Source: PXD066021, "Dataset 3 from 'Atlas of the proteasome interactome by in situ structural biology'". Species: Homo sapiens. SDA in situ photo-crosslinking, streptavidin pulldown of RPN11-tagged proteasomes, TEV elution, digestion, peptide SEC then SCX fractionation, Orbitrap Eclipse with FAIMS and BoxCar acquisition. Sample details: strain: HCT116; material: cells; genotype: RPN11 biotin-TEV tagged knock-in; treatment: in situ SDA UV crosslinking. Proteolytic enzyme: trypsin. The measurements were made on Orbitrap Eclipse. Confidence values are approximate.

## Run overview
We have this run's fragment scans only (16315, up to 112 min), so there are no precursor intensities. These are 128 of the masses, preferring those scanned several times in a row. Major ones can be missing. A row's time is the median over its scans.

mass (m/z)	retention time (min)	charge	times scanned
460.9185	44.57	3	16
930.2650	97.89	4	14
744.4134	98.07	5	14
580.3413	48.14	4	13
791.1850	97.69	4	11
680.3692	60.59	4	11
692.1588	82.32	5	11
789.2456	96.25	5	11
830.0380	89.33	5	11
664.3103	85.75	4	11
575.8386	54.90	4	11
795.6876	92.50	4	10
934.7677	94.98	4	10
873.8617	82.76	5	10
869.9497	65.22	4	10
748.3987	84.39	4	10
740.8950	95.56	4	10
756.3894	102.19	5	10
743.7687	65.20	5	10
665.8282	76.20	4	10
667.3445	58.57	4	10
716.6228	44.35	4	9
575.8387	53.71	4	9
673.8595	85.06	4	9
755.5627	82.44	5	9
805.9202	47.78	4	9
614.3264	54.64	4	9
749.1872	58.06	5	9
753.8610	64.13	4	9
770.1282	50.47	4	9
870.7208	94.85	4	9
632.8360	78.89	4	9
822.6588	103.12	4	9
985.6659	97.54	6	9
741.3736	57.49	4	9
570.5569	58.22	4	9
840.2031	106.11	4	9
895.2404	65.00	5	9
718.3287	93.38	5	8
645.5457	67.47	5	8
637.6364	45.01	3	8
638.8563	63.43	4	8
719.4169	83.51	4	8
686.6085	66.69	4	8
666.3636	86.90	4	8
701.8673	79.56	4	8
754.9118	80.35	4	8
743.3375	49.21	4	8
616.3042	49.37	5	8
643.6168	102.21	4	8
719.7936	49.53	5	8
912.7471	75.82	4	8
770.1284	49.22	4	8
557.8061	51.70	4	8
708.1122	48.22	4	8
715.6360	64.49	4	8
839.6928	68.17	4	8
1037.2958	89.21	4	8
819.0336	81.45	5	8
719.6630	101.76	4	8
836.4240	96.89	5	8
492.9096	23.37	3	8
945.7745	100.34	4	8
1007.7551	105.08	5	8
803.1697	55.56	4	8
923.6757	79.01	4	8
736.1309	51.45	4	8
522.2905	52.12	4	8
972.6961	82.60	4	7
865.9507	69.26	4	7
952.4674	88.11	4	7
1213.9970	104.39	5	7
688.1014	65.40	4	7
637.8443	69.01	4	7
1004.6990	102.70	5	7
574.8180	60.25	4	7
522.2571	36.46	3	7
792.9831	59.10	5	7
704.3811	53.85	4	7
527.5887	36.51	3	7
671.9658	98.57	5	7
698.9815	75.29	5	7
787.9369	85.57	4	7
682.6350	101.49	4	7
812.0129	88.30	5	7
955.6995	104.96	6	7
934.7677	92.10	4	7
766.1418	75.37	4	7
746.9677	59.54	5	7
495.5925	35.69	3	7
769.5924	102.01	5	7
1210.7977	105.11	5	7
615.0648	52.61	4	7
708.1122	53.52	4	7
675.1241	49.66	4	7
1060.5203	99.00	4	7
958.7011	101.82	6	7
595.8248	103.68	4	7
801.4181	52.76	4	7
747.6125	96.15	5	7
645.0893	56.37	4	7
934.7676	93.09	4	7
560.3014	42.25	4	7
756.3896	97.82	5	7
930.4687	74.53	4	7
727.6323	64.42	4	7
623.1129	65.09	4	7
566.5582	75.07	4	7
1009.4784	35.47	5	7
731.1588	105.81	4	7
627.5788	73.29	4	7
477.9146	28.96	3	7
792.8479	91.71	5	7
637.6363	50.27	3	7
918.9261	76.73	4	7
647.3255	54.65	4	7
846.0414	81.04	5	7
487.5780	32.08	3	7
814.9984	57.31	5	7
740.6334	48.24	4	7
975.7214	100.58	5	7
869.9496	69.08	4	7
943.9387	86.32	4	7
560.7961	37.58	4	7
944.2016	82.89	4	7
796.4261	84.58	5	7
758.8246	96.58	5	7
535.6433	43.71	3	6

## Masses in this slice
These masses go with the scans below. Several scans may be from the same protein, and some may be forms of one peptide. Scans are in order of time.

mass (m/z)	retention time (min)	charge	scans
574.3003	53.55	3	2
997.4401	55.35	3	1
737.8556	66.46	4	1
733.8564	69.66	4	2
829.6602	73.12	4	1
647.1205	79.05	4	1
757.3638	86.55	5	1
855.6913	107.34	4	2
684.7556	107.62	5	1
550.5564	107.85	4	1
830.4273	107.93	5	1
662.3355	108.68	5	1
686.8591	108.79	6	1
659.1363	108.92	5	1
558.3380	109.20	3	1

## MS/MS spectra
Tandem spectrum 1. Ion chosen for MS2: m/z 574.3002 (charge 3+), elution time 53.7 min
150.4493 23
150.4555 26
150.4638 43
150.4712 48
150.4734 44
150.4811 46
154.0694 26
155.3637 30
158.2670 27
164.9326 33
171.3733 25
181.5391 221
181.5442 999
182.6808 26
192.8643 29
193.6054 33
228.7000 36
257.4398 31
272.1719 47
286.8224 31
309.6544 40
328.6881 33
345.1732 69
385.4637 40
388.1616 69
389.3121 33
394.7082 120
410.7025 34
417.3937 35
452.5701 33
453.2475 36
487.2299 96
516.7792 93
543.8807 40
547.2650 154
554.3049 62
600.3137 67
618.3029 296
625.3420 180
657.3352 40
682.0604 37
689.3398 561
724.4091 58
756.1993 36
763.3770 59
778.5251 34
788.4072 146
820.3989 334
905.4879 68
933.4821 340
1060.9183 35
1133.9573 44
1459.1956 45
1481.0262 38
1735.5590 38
Explained peaks: y6 at 689.3398, b8 at 933.4821, b7 at 820.3989, y5 at 618.3029, y6-CH4SO at 625.3420, y4 at 547.2650, y7 at 788.4072, y7 2+ at 394.7082, b4 at 487.2299, b9 2+ at 516.7792, b3 at 388.1616, y6 2+ at 345.1732, a8 at 905.4879, b5 at 600.3137, y5-CH4SO at 554.3049, b6 at 763.3770, y7-CH4SO at 724.4091, y2 at 272.1719, y5 2+ at 309.6544, b7 2+ at 410.7025
Assignment: SHYVLYGLVAAM[Oxidation]QPR (confidence 0.99)

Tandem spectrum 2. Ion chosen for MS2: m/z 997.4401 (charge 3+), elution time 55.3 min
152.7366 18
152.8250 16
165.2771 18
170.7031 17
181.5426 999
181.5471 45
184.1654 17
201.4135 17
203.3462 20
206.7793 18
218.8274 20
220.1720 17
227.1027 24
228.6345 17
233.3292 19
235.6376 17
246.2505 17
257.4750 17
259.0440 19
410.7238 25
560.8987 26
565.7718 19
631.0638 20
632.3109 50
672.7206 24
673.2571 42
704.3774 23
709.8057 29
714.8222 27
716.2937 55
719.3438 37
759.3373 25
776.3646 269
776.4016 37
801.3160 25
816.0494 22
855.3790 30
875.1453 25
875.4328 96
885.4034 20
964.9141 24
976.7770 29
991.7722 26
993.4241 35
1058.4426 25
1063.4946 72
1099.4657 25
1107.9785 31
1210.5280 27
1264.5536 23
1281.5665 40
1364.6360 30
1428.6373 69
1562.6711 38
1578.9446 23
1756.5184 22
Explained peaks: y8 at 776.3646, y9 at 875.4328, y11 at 1063.4946, y14 at 1428.6373, b13-H2O 2+ at 716.2937, y6 at 632.3109, b6 at 673.2571, y13 at 1281.5665, b14 at 1562.6711, y7 at 719.3438, b20 2+ at 1107.9785, y14-CH4SO at 1364.6360, b15 2+ at 855.3790, y14 2+ at 714.8222, y12 at 1210.5280, p-NH3 3+ at 991.7722, y8-NH3 at 759.3373, b20-NH3 2+ at 1099.4657, b19 2+ at 1058.4426
Assignment: FSHDADPEVSYNSIFAM[Oxidation]GMVGSGTNNAR (confidence 0.90)

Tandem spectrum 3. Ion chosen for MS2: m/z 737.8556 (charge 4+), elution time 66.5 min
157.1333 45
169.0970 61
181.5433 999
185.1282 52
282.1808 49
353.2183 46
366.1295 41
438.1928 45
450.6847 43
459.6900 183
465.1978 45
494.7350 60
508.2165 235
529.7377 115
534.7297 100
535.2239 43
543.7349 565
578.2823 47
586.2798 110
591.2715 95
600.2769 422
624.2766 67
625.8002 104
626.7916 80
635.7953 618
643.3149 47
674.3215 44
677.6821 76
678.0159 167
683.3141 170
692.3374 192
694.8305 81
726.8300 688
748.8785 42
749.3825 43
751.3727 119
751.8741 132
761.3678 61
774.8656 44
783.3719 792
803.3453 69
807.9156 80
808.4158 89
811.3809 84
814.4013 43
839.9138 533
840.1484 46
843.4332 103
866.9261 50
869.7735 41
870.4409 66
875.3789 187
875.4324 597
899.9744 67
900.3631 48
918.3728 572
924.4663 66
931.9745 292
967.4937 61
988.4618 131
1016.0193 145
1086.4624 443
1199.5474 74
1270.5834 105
Explained peaks: y13 2+ at 783.3719, y12 2+ at 726.8300, b12 2+ at 635.7953, y15 2+ at 875.4324, b8 at 918.3728, b10 2+ at 543.7349, y14 2+ at 839.9138, b10 at 1086.4624, b11 2+ at 600.2769, y16 2+ at 931.9745, b9 2+ at 508.2165, b13 2+ at 692.3374, y7 at 875.3789, b8 2+ at 459.6900, y11 2+ at 683.3141, y18 3+ isotope at 678.0159, y18 2+ at 1016.0193, y13-CH4SO 2+ isotope at 751.8741, y8 at 988.4618, y13-CH4SO 2+ at 751.3727, b12 at 1270.5834, y10 2+ at 625.8002, y15-CH4SO 2+ at 843.4332, b10-H2O 2+ at 534.7297, b11-H2O 2+ at 591.2715, y14-CH4SO 2+ isotope at 808.4158, y7-CH4SO at 811.3809, y12-CH4SO 2+ at 694.8305, y14-CH4SO 2+ at 807.9156, b12-H2O 2+ at 626.7916, y18 3+ at 677.6821, b11 at 1199.5474, b7 at 803.3453, y5 at 624.2766, y16-CH4SO 2+ at 899.9744, y8-CH4SO at 924.4663, internal PA at 169.0970, y17 2+ at 967.4937, y8 2+ at 494.7350, internal AL at 185.1282, y15-NH3 2+ at 866.9261, internal PAL at 282.1808, b8-H2O at 900.3631, b6 at 643.3149, internal PALA at 353.2183, internal AL-CO at 157.1333, internal SDYV at 465.1978, y7 2+ at 438.1928, y6-CH4SO at 674.3215, y13-NH3 2+ at 774.8656, b8-H2O 2+ at 450.6847, b14 2+ isotope at 749.3825, b10-NH3 2+ at 535.2239, b14 2+ at 748.8785, internal SDY at 366.1295
Assignment: SGVRNEC[Carbamidomethyl]DPALALLSDYVLHNSNTM[Oxidation]R (confidence 0.99)

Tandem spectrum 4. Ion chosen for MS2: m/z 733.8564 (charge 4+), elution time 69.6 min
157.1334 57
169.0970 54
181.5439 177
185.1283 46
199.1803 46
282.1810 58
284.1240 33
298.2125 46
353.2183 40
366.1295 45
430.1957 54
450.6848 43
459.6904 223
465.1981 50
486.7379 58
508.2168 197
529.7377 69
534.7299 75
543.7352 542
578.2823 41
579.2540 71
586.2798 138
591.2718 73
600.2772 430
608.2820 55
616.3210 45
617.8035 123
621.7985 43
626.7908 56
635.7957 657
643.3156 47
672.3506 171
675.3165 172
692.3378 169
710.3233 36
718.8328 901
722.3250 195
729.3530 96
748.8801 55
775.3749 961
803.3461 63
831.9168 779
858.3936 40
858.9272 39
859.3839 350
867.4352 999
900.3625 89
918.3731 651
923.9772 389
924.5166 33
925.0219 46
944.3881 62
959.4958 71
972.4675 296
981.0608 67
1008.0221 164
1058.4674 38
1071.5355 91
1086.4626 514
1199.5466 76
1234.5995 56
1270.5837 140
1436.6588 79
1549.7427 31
Against scan 3, this peptide measures about 16.00 Da lighter. The peaks in common include that scan's b10, b10 2+, b11, b11 2+, b12, b12 2+, b13 2+ and b14 2+. Shifted by that mass, divided by the ion's charge: scan 3's y5 to 608.2820, y7 to 859.3839, y7 2+ to 430.1957, y8 to 972.4675, y8 2+ to 486.7379.
Explained peaks: y15 2+ at 867.4352, y13 2+ at 775.3749, y12 2+ at 718.8328, y14 2+ at 831.9168, b12 2+ at 635.7957, b8 at 918.3731, b10 2+ at 543.7352, b10 at 1086.4626, b11 2+ at 600.2772, y16 2+ at 923.9772, y7 at 859.3839, y8 at 972.4675, b8 2+ at 459.6904, b9 2+ at 508.2168, y6 at 722.3250, y11 2+ at 675.3165, y18 3+ at 672.3506, b13 2+ at 692.3378, y18 2+ at 1008.0221, b12 at 1270.5837, y10 2+ at 617.8035, p-H2O 4+ at 729.3530, y9 at 1071.5355, b8-H2O at 900.3625, y12 at 1436.6588, b11 at 1199.5466, b10-H2O 2+ at 534.7299, b11-H2O 2+ at 591.2718, y17 2+ at 959.4958, b7 at 803.3461, y8 2+ at 486.7379, internal PAL at 282.1810, internal AL-CO at 157.1334, y10 at 1234.5995, b12-H2O 2+ at 626.7908, b14 2+ at 748.8801, y5 at 608.2820, y7 2+ at 430.1957, internal PA at 169.0970, internal SDYV at 465.1981, b6 at 643.3156, internal LAL at 298.2125, internal AL at 185.1283, internal SDY at 366.1295, y16 3+ at 616.3210, b8-H2O 2+ at 450.6848, internal PALA at 353.2183, y15-NH3 2+ at 858.9272, a10 at 1058.4674, y12-NH3 2+ at 710.3233, internal DPA at 284.1240, y13 at 1549.7427
Assignment: SGVRNEC[Carbamidomethyl]DPALALLSDYVLHNSNTMR (confidence 0.99)

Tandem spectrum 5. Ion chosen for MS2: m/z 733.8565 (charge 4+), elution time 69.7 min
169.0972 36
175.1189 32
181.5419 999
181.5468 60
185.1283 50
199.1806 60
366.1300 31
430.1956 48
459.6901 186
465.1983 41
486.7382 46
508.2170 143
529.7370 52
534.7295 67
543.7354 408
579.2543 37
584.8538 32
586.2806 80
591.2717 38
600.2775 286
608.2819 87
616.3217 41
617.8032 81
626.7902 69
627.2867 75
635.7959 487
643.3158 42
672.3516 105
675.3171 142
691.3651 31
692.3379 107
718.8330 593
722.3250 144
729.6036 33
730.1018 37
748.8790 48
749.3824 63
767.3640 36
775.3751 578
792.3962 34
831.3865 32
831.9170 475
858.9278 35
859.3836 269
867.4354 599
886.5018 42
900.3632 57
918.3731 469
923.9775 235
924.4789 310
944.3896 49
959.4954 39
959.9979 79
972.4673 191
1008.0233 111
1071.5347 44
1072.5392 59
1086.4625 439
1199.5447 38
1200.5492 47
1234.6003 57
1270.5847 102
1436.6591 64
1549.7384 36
The same precursor as scan 4 and at about the same time. The peaks in common include that scan's y13 2+, y14 2+, y15 2+, y16 2+, y16 3+, y17 2+, y18 2+ and y18 3+.
Explained peaks: y15 2+ at 867.4354, y12 2+ at 718.8330, y13 2+ at 775.3751, b12 2+ at 635.7959, y14 2+ at 831.9170, b8 at 918.3731, b10 at 1086.4625, b10 2+ at 543.7354, y16 2+ isotope at 924.4789, b11 2+ at 600.2775, y7 at 859.3836, y16 2+ at 923.9775, y8 at 972.4673, b8 2+ at 459.6901, y6 at 722.3250, b9 2+ at 508.2170, y11 2+ at 675.3171, y18 2+ at 1008.0233, b13 2+ at 692.3379, y18 3+ at 672.3516, b12 at 1270.5847, y5 at 608.2819, y10 2+ at 617.8032, y17 2+ isotope at 959.9979, b12-NH3 2+ at 627.2867, b12-H2O 2+ at 626.7902, b10-H2O 2+ at 534.7295, y12 at 1436.6591, b14 2+ isotope at 749.3824, y9 isotope at 1072.5392, y10 at 1234.6003, b8-H2O at 900.3632, internal AL at 185.1283, y7 2+ at 430.1956, b14 2+ at 748.8790, b11 isotope at 1200.5492, y8 2+ at 486.7382, y9 at 1071.5347, b6 at 643.3158, y16 3+ at 616.3217, internal SDYV at 465.1983, y17 2+ at 959.4954, b11 at 1199.5447, b11-H2O 2+ at 591.2717, internal PA at 169.0972, y13 at 1549.7384, y15-NH3 2+ at 858.9278, b15 2+ at 792.3962, p-NH3 4+ at 729.6036, y1 at 175.1189, internal SDY at 366.1300
Assignment: SGVRNEC[Carbamidomethyl]DPALALLSDYVLHNSNTMR (confidence 0.99)

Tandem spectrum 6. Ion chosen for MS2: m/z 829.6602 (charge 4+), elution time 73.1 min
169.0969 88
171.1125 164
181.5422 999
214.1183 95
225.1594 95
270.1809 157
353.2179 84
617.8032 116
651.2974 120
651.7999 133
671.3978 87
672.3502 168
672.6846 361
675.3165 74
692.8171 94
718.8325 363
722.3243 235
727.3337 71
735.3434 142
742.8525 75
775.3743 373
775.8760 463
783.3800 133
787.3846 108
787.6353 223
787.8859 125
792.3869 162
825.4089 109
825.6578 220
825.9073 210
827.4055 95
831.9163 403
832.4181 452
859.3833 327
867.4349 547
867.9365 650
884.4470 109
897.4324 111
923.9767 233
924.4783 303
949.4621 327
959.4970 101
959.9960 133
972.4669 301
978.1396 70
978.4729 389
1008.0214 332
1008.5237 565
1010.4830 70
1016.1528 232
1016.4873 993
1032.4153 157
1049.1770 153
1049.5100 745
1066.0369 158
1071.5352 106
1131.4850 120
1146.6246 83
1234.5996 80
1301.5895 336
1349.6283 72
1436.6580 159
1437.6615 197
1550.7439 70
Against scan 5, this peptide measures about 383.21 Da heavier. Recurring here: scan 5's y12 2+, y13 2+, y14 2+, y15 2+, y16 2+, y17 2+, y18 2+ and y18 3+. Moved by the same mass, divided by the ion's charge: scan 5's b8 to 1301.5895 (b12 here), b8 2+ to 651.2974 (b12 2+ here), b10 2+ to 735.3434 (b14 2+ here), b12 2+ to 827.4055 (b16 2+ here).
Explained peaks: y15 2+ isotope at 867.9365, b10-H2O at 1008.5237, y15 2+ at 867.4349, y13 2+ isotope at 775.8760, y14 2+ isotope at 832.4181, y14 2+ at 831.9163, y13 2+ at 775.3743, y12 2+ at 718.8325, y18 3+ isotope at 672.6846, b12 at 1301.5895, y18 2+ at 1008.0214, y7 at 859.3833, y16 2+ isotope at 924.4783, y8 at 972.4669, y6 at 722.3243, y16 2+ at 923.9767, y27 3+ at 1016.1528, p-NH3 4+ isotope at 825.6578, p-NH3 4+ 2nd isotope at 825.9073, y12 isotope at 1437.6615, y18 3+ at 672.3502, b2 at 171.1125, y12 at 1436.6580, b3 at 270.1809, y28 3+ at 1049.1770, b14 2+ at 735.3434, b12 2+ isotope at 651.7999, y17 2+ isotope at 959.9960, b12 2+ at 651.2974, y10 2+ at 617.8032, p-NH3 4+ at 825.4089, y9 at 1071.5352, y17 2+ at 959.4970, b16 2+ at 827.4055, internal VN at 214.1183, internal PA at 169.0969, internal PALA at 353.2179, y10 at 1234.5996, y11 2+ at 675.3165, y11 at 1349.6283, y26 3+ at 978.1396
Assignment: GIVNSGVRNEC[Carbamidomethyl]DPALALLSDYVLHNSNTMR (confidence 0.99)

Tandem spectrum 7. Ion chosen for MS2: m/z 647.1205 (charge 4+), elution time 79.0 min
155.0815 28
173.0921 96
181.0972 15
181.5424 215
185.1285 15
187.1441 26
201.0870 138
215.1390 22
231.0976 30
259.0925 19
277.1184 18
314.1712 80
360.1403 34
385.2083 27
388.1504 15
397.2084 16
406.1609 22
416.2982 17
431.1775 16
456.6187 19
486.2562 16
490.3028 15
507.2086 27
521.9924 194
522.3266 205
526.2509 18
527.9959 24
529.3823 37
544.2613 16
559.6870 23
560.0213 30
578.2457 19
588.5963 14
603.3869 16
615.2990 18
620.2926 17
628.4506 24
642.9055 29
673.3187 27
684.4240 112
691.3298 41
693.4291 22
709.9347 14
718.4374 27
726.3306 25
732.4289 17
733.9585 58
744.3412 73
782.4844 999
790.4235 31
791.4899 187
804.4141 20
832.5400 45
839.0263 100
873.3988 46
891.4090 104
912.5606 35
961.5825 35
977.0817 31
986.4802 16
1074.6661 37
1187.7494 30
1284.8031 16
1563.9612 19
Explained peaks: y14-H2O 2+ at 782.4844, y14 2+ at 791.4899, b2 at 201.0870, y12-H2O 2+ at 684.4240, b8 at 891.4090, y15-H2O 2+ at 839.0263, a2 at 173.0921, b3 at 314.1712, b7 at 744.3412, y13-H2O 2+ at 733.9585, b8-H2O at 873.3988, y7 at 832.5400, y9 at 1074.6661, y4 at 529.3823, y16-H2O 2+ at 912.5606, y8 at 961.5825, internal TEE at 360.1403, y17-H2O 2+ at 977.0817, internal TE at 231.0976, y10 at 1187.7494, y11 2+ at 642.9055, internal TEEF at 507.2086, b4 at 385.2083, b7-H2O at 726.3306, y14 3+ at 527.9959, y5 at 628.4506, y12 2+ at 693.4291, internal EEF at 406.1609, internal EE at 259.0925, y14-H2O at 1563.9612, internal EF at 277.1184, b6 at 615.2990, y3 at 416.2982, b5 at 486.2562, internal ATEE at 431.1775, b9-H2O at 986.4802, y11 at 1284.8031, internal LA at 185.1285, internal EEF-H2O at 388.1504
Assignment: AELATEEFLPVTPILEGFVILRK (confidence 0.99)

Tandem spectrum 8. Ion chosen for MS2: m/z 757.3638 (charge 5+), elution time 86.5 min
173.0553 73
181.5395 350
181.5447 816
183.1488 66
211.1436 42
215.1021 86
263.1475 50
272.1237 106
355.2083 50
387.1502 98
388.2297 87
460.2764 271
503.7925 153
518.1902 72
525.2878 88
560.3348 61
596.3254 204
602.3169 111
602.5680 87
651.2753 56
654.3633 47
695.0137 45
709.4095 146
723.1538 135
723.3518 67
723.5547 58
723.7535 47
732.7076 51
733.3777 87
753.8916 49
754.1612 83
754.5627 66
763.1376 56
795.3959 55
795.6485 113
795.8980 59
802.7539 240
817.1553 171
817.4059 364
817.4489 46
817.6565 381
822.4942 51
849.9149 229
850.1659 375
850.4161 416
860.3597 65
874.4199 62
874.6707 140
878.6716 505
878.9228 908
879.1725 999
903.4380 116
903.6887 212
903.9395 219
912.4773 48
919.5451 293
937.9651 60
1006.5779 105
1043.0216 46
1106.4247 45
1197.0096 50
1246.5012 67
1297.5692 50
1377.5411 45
Explained peaks: y9 at 919.5451, y9 2+ at 460.2764, y22 3+ at 802.7539, y6 at 596.3254, y10 2+ at 503.7925, y7 at 709.4095, b3 at 272.1237, y10 at 1006.5779, b4 at 387.1502, y5 at 525.2878, y4 at 388.2297, b2 at 173.0553, b5 at 518.1902, b11 at 1246.5012, y11 2+ at 560.3348, y20 3+ at 732.7076, y8 at 822.4942, y5 2+ at 263.1475, y7 2+ at 355.2083, y13 2+ at 654.3633, y19 3+ at 695.0137, b12 at 1377.5411
Assignment: GDVDMSEVEHFMPILMEKEEEGMLSPILAHGGVR (confidence 0.99)

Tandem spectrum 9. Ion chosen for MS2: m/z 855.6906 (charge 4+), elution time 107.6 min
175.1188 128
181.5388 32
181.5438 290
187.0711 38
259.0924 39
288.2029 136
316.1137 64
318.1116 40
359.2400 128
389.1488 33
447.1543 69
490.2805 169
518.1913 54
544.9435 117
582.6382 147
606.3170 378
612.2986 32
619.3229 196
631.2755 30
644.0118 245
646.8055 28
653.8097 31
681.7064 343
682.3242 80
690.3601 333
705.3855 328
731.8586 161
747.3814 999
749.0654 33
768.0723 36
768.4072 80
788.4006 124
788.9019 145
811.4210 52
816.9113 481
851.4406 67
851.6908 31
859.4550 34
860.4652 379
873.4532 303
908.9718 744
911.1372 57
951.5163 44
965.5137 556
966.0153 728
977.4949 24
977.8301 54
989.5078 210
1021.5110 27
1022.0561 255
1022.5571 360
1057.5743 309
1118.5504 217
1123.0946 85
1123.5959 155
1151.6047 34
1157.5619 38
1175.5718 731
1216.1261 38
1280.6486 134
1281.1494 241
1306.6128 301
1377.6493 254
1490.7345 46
Explained peaks: y7 at 747.3814, b19 2+ at 908.9718, y11 at 1175.5718, b20 2+ isotope at 966.0153, b20 2+ at 965.5137, b17 2+ at 816.9113, y8 at 860.4652, b19 3+ at 606.3170, b21 2+ isotope at 1022.5571, b21 3+ at 681.7064, y6 at 690.3601, b22 3+ at 705.3855, b22 2+ at 1057.5743, b18 2+ at 873.4532, y12 at 1306.6128, b21 2+ at 1022.0561, y13 at 1377.6493, b20 3+ at 644.0118, b26 2+ isotope at 1281.1494, y10 at 1118.5504, y9 at 989.5078, y5 at 619.3229, y4 at 490.2805, b15 2+ at 731.8586, b23 2+ isotope at 1123.5959, b18 3+ at 582.6382, b16 2+ isotope at 788.9019, y2 at 288.2029, b26 2+ at 1280.6486, y3 at 359.2400, y1 at 175.1188, b16 2+ at 788.4006, b17 3+ at 544.9435, b23 2+ at 1123.0946, b14 2+ at 682.3242, b24 3+ isotope at 768.4072, internal MGEE at 447.1543, p-NH3 4+ at 851.4406, internal GEE at 316.1137, b30 3+ isotope at 977.8301, y14 at 1490.7345, internal ADM at 318.1116, internal EE at 259.0924, internal AD at 187.0711, b25 2+ at 1216.1261, y11-H2O at 1157.5619, b24 3+ at 768.0723, b24 2+ at 1151.6047, b23 3+ at 749.0654, internal AMGE at 389.1488, b6 at 612.2986, p-NH3 4+ isotope at 851.6908, y12 2+ at 653.8097, b13 2+ at 646.8055, b30 3+ at 977.4949
Assignment: KEAPADMGAHQGVAVLGIALIAMGEEIGAEMALR (confidence 0.99)

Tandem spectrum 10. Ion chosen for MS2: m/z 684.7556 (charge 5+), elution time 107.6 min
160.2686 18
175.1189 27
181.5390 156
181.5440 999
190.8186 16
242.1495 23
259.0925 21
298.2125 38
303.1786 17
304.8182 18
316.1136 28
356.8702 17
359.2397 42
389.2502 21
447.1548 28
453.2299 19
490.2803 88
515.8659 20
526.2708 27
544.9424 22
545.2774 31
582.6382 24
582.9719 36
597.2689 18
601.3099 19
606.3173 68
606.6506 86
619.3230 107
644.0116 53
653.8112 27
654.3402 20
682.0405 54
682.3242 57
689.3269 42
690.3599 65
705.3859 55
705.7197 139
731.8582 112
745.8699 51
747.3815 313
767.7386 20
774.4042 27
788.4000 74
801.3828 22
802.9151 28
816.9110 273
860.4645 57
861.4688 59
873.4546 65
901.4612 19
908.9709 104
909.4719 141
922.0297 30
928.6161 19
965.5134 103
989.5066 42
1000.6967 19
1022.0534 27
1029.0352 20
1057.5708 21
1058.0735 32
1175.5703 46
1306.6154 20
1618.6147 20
Same neutral mass as scan 9, in a different charge state and at about the same time. Shared peaks include scan 9's y5, y6, y7, y8, y9, y11, y12 and y12 2+.
Explained peaks: y7 at 747.3815, b17 2+ at 816.9110, b19 2+ isotope at 909.4719, b15 2+ at 731.8582, y5 at 619.3230, b19 2+ at 908.9709, b20 2+ at 965.5134, y4 at 490.2803, b19 3+ isotope at 606.6506, b16 2+ at 788.4000, b19 3+ at 606.3173, b18 2+ at 873.4546, y6 at 690.3599, y8 isotope at 861.4688, b14 2+ at 682.3242, y8 at 860.4645, b22 3+ at 705.3859, b20 3+ at 644.0116, y14 2+ at 745.8699, y11 at 1175.5703, y9 at 989.5066, y3 at 359.2397, y13 2+ at 689.3269, internal IAL at 298.2125, b18 3+ isotope at 582.9719, b22 2+ isotope at 1058.0735, b17 3+ isotope at 545.2774, internal MGEE at 447.1548, internal GEE at 316.1136, y12 2+ at 653.8112, b21 2+ at 1022.0534, y1 at 175.1189, b18 3+ at 582.6382, internal GIA at 242.1495, b17 3+ at 544.9424, internal EE at 259.0925, b22 2+ at 1057.5708, y12 at 1306.6154, y5-H2O at 601.3099, b12 2+ at 597.2689
Assignment: KEAPADMGAHQGVAVLGIALIAMGEEIGAEMALR (confidence 0.99)

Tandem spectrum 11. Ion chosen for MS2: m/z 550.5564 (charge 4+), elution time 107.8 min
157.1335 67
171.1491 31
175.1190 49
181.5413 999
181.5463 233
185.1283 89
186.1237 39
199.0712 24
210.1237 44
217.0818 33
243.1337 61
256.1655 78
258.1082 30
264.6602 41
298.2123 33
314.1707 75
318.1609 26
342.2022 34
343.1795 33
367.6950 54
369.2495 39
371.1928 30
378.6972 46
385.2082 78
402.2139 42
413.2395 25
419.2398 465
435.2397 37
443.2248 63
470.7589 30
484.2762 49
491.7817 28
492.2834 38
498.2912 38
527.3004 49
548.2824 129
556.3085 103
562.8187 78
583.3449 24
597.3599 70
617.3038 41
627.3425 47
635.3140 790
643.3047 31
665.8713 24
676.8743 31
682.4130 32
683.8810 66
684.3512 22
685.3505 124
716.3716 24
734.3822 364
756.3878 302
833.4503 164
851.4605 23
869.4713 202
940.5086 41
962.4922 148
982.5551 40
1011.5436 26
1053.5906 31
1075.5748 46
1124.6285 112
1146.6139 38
Explained peaks: y5 at 635.3140, y3 at 419.2398, y6 at 734.3822, b8 at 756.3878, b9 at 869.4713, y7 at 833.4503, y8 at 962.4922, y4 at 548.2824, b7 at 685.3505, b12 at 1124.6285, b6 at 556.3085, internal AI at 185.1283, internal AIEA at 385.2082, b12 2+ at 562.8187, internal LAA at 256.1655, internal EAI at 314.1707, internal AI-CO at 157.1335, b14 2+ at 683.8810, b5 at 443.2248, internal IE at 243.1337, y6 2+ at 367.6950, b11 2+ at 527.3004, y1 at 175.1190, b8 2+ at 378.6972, y9 at 1075.5748, y3 2+ at 210.1237, y3-NH3 at 402.2139, y5-H2O at 617.3038, b10 at 982.5551, internal AILA at 369.2495, b2 at 186.1237, y10 at 1146.6139, b9 2+ at 435.2397, internal LEV at 342.2022, internal SE at 217.0818, b7 2+ at 343.1795, internal AIL at 298.2123, b11 at 1053.5906, internal GEAI at 371.1928, internal GEA at 258.1082, b10 2+ at 491.7817, y5 2+ at 318.1609, internal ALEV at 413.2395, y12 2+ at 665.8713, internal SE-H2O at 199.0712, y6-H2O at 716.3716, b9-H2O at 851.4605
Assignment: GKGEAIEAILAALEVVSEPFR (confidence 0.99)

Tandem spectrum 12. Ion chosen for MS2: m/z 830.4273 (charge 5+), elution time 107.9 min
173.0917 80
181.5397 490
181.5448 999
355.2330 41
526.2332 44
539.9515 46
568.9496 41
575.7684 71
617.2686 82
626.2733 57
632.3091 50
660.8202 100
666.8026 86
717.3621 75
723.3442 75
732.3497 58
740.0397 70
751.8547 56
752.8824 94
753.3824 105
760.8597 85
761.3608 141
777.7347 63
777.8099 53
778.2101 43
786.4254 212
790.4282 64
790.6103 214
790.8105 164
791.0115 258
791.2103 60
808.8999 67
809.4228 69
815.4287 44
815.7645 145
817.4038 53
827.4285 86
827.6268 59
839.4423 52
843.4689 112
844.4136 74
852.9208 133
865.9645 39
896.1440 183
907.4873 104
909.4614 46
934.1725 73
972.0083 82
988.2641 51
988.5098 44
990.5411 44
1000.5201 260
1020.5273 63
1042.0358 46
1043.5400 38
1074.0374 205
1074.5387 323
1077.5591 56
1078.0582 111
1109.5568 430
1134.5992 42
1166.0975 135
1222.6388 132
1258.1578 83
Explained peaks: y20 2+ at 1109.5568, y19 2+ isotope at 1074.5387, y18 2+ at 1000.5201, y14 2+ at 786.4254, y19 2+ at 1074.0374, b16 2+ isotope at 761.3608, y21 2+ at 1166.0975, b18 2+ at 852.9208, y22 2+ at 1222.6388, y20-CH4SO 2+ isotope at 1078.0582, y16 2+ at 907.4873, b14-H2O 2+ at 666.8026, b16 2+ at 760.8597, y23 2+ at 1258.1578, y17 2+ at 972.0083, b13-H2O 2+ at 617.2686, a2 at 173.0917, b15-H2O 2+ at 723.3442, b18-NH3 2+ at 844.4136, y20 3+ at 740.0397, y21 3+ at 777.7347, b15 2+ at 732.3497, b13 2+ at 626.2733, b16-H2O 2+ at 751.8547, y20-CH4SO 2+ at 1077.5591, b17 2+ at 817.4038, y19-CH4SO 2+ at 1042.0358, b19 2+ at 909.4614, y22 3+ at 815.4287, internal LGIA at 355.2330
Assignment: EAPADM[Oxidation]GAHQGVAVLGIALIAM[Oxidation]GEEIGAEMALRTFGHLLR (confidence 0.90)

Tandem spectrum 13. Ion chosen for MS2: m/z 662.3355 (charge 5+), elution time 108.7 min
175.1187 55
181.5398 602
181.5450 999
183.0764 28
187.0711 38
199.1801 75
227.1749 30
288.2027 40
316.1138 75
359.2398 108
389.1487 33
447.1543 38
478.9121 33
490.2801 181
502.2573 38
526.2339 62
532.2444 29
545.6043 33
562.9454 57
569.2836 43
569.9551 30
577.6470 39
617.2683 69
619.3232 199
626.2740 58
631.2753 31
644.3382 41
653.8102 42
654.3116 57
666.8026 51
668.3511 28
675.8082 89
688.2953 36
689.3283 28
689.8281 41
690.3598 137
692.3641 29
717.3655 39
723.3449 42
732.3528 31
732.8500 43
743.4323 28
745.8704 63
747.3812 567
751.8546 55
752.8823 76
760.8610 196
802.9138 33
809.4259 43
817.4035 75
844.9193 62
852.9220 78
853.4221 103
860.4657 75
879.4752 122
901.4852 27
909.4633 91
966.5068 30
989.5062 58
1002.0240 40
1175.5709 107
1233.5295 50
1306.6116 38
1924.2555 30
Against scan 12, this peptide measures about 840.46 Da lighter. The peaks in common include scan 12's b13 2+, b15 2+, b16 2+, b17 2+, b18 2+ and b19 2+. Moved by the same mass, divided by the ion's charge: scan 12's y19 2+ to 653.8102 (y12 2+ here), y20 2+ to 689.3283 (y13 2+ here), y21 2+ to 745.8704 (y14 2+ here).
Explained peaks: y7 at 747.3812, y5 at 619.3232, b16 2+ at 760.8610, y4 at 490.2801, y6 at 690.3598, y3 at 359.2398, y11 at 1175.5709, b18 2+ isotope at 853.4221, b19 2+ at 909.4633, b14 2+ at 675.8082, b18 2+ at 852.9220, internal LI-CO at 199.1801, y8 at 860.4657, internal GEE at 316.1138, b17 2+ at 817.4035, b13-H2O 2+ at 617.2683, y14 2+ at 745.8704, y9 at 989.5062, b13 2+ at 626.2740, y12 2+ isotope at 654.3116, b16-H2O 2+ at 751.8546, y1 at 175.1187, b14-H2O 2+ at 666.8026, b13-H2O at 1233.5295, b15 2+ isotope at 732.8500, b15-H2O 2+ at 723.3449, y12 2+ at 653.8102, y13 2+ isotope at 689.8281, y2 at 288.2027, internal AD at 187.0711, y12 at 1306.6116, internal MGEE at 447.1543, internal AMGE at 389.1487, b15 2+ at 732.3528, internal LI at 227.1749, y13 2+ at 689.3283, b2-H2O at 183.0764
Assignment: EAPADM[Oxidation]GAHQGVAVLGIALIAMGEEIGAEMALR (confidence 0.99)

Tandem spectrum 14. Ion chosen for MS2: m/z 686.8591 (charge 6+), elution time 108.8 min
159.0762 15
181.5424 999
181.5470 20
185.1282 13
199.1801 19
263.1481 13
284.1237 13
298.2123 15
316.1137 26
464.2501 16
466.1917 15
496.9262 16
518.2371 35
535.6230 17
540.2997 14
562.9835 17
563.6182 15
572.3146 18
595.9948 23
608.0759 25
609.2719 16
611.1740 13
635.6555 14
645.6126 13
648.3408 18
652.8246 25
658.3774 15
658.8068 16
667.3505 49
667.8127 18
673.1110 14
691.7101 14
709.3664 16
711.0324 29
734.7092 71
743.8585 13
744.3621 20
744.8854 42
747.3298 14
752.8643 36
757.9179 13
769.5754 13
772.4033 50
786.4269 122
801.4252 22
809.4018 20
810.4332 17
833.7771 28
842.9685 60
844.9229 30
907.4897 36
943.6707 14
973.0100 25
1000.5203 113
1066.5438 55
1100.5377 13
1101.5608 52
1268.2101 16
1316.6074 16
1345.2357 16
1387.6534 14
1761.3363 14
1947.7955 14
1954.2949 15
Relative to scan 12, the neutral mass is about 31.99 Da lighter. Recurring here: that scan's y14 2+, y16 2+ and y18 2+.
Explained peaks: y14 2+ at 786.4269, y18 2+ at 1000.5203, y20 3+ at 734.7092, y15 2+ at 842.9685, y20 2+ at 1101.5608, y21 3+ at 772.4033, y18 3+ at 667.3505, b16 2+ at 752.8643, y16 2+ at 907.4897, b18 2+ at 844.9229, y19 3+ at 711.0324, y23 3+ at 833.7771, internal GEE at 316.1137, b17 2+ at 809.4018, b16-H2O 2+ isotope at 744.3621, b14 2+ at 667.8127, y17 3+ at 648.3408, b13-H2O 2+ at 609.2719, b14-H2O 2+ at 658.8068, b14-H2O at 1316.6074, internal IAL at 298.2123, b5-H2O at 466.1917, internal PAD at 284.1237, y13 2+ at 757.9179, b16-H2O 2+ at 743.8585
Assignment: EAPADMGAHQGVAVLGIALIAMGEEIGAEMALRTFGHLLR (confidence 0.90)

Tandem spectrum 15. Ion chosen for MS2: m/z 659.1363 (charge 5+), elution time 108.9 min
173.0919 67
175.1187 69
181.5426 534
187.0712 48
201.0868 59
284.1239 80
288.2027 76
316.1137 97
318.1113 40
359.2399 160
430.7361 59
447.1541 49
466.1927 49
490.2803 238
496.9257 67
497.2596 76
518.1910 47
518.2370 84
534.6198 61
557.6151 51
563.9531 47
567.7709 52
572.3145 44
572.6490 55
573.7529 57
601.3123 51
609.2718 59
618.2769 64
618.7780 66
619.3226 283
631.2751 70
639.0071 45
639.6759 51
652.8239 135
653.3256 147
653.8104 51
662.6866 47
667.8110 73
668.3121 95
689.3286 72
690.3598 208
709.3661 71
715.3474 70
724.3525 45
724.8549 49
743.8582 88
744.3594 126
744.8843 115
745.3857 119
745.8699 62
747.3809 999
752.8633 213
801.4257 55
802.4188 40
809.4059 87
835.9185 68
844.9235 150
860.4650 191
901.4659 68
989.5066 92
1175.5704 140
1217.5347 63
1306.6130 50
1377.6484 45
Relative to scan 13, this peptide measures about 16.00 Da lighter. Recurring here: scan 13's y7, y8, y9, y11, y12, y12 2+, y13 2+ and y14 2+. Moved by the same mass, divided by the ion's charge: that scan's b13 2+ to 618.2769, b14 2+ to 667.8110, b15 2+ to 724.3525, b16 2+ to 752.8633, b17 2+ to 809.4059.
Explained peaks: y7 at 747.3809, y5 at 619.3226, y4 at 490.2803, b16 2+ at 752.8633, y6 at 690.3598, y8 at 860.4650, y3 at 359.2399, b18 2+ at 844.9235, y11 at 1175.5704, b16-H2O 2+ isotope at 744.3594, internal GEE at 316.1137, b14 2+ isotope at 668.3121, y9 at 989.5066, b16-H2O 2+ at 743.8582, b17 2+ at 809.4059, internal PAD at 284.1239, y2 at 288.2027, b14 2+ at 667.8110, y13 2+ at 689.3286, b15-H2O 2+ at 715.3474, y1 at 175.1187, b19 2+ at 901.4659, b18-H2O 2+ at 835.9185, a2 at 173.0919, b13 2+ isotope at 618.7780, b13 2+ at 618.2769, b13-H2O at 1217.5347, y14 2+ at 745.8699, b13-H2O 2+ at 609.2718, b2 at 201.0868, y8 2+ at 430.7361, b12-H2O 2+ at 573.7529, y5-H2O at 601.3123, y12 2+ at 653.8104, y12 at 1306.6130, b15 2+ isotope at 724.8549, internal MGEE at 447.1541, b5-H2O at 466.1927, internal AD at 187.0712, b15 2+ at 724.3525, y13 at 1377.6484, y15 2+ at 802.4188, internal ADM at 318.1113
Assignment: EAPADMGAHQGVAVLGIALIAMGEEIGAEMALR (confidence 0.99)

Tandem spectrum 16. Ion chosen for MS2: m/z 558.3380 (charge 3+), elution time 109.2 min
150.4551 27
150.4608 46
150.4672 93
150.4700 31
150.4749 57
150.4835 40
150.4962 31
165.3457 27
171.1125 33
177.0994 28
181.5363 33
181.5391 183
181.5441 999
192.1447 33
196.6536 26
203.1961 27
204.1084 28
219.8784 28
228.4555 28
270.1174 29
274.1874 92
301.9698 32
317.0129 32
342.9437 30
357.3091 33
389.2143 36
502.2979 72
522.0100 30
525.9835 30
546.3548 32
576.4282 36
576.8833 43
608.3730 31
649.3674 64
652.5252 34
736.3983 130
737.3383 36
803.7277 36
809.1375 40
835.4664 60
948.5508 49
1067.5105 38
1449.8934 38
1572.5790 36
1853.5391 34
Explained peaks: y6 at 736.3983, y2 at 274.1874, y4 at 502.2979, y5 at 649.3674, y7 at 835.4664, y8 at 948.5508, y3 at 389.2143, b2 at 171.1125, b7-H2O at 608.3730
Assignment: AVAGLLTVLVSFLDVR (confidence 0.99)

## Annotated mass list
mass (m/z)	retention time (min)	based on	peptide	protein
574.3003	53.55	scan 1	SHYVLYGLVAAM[Oxidation]QPR	PSMD2
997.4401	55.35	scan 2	FSHDADPEVSYNSIFAM[Oxidation]GMVGSGTNNAR	PSMD2
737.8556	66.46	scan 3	SGVRNEC[Carbamidomethyl]DPALALLSDYVLHNSNTM[Oxidation]R	PSMD2
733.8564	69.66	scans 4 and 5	SGVRNEC[Carbamidomethyl]DPALALLSDYVLHNSNTMR	PSMD2
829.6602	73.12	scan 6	GIVNSGVRNEC[Carbamidomethyl]DPALALLSDYVLHNSNTMR	PSMD2
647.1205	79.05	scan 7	AELATEEFLPVTPILEGFVILRK	PSMD2
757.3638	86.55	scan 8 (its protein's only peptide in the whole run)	GDVDMSEVEHFMPILMEKEEEGMLSPILAHGGVR	AP1M1 (rests on one peptide)
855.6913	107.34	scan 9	KEAPADMGAHQGVAVLGIALIAMGEEIGAEMALR	PSMD2
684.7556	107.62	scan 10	KEAPADMGAHQGVAVLGIALIAMGEEIGAEMALR	PSMD2
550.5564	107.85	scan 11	GKGEAIEAILAALEVVSEPFR	PSMD2
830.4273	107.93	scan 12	EAPADM[Oxidation]GAHQGVAVLGIALIAM[Oxidation]GEEIGAEMALRTFGHLLR	PSMD2
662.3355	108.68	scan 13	EAPADM[Oxidation]GAHQGVAVLGIALIAMGEEIGAEMALR	PSMD2
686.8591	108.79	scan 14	EAPADMGAHQGVAVLGIALIAMGEEIGAEMALRTFGHLLR	PSMD2
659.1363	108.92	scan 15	EAPADMGAHQGVAVLGIALIAMGEEIGAEMALR	PSMD2
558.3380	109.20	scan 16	AVAGLLTVLVSFLDVR	PSMD2

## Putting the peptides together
- Scans 1, 2, 3, 4, 5, 6, 7, 9, 10, 11, 12, 13, 14, 15 and 16: 10 peptides of 26S proteasome non-ATPase regulatory subunit 2 (PSMD2, Q13200). These scans cover residues 449-478, 568-588, 640-680, 713-740, 792-807, 814-828 and 880-902 of its 908 residues.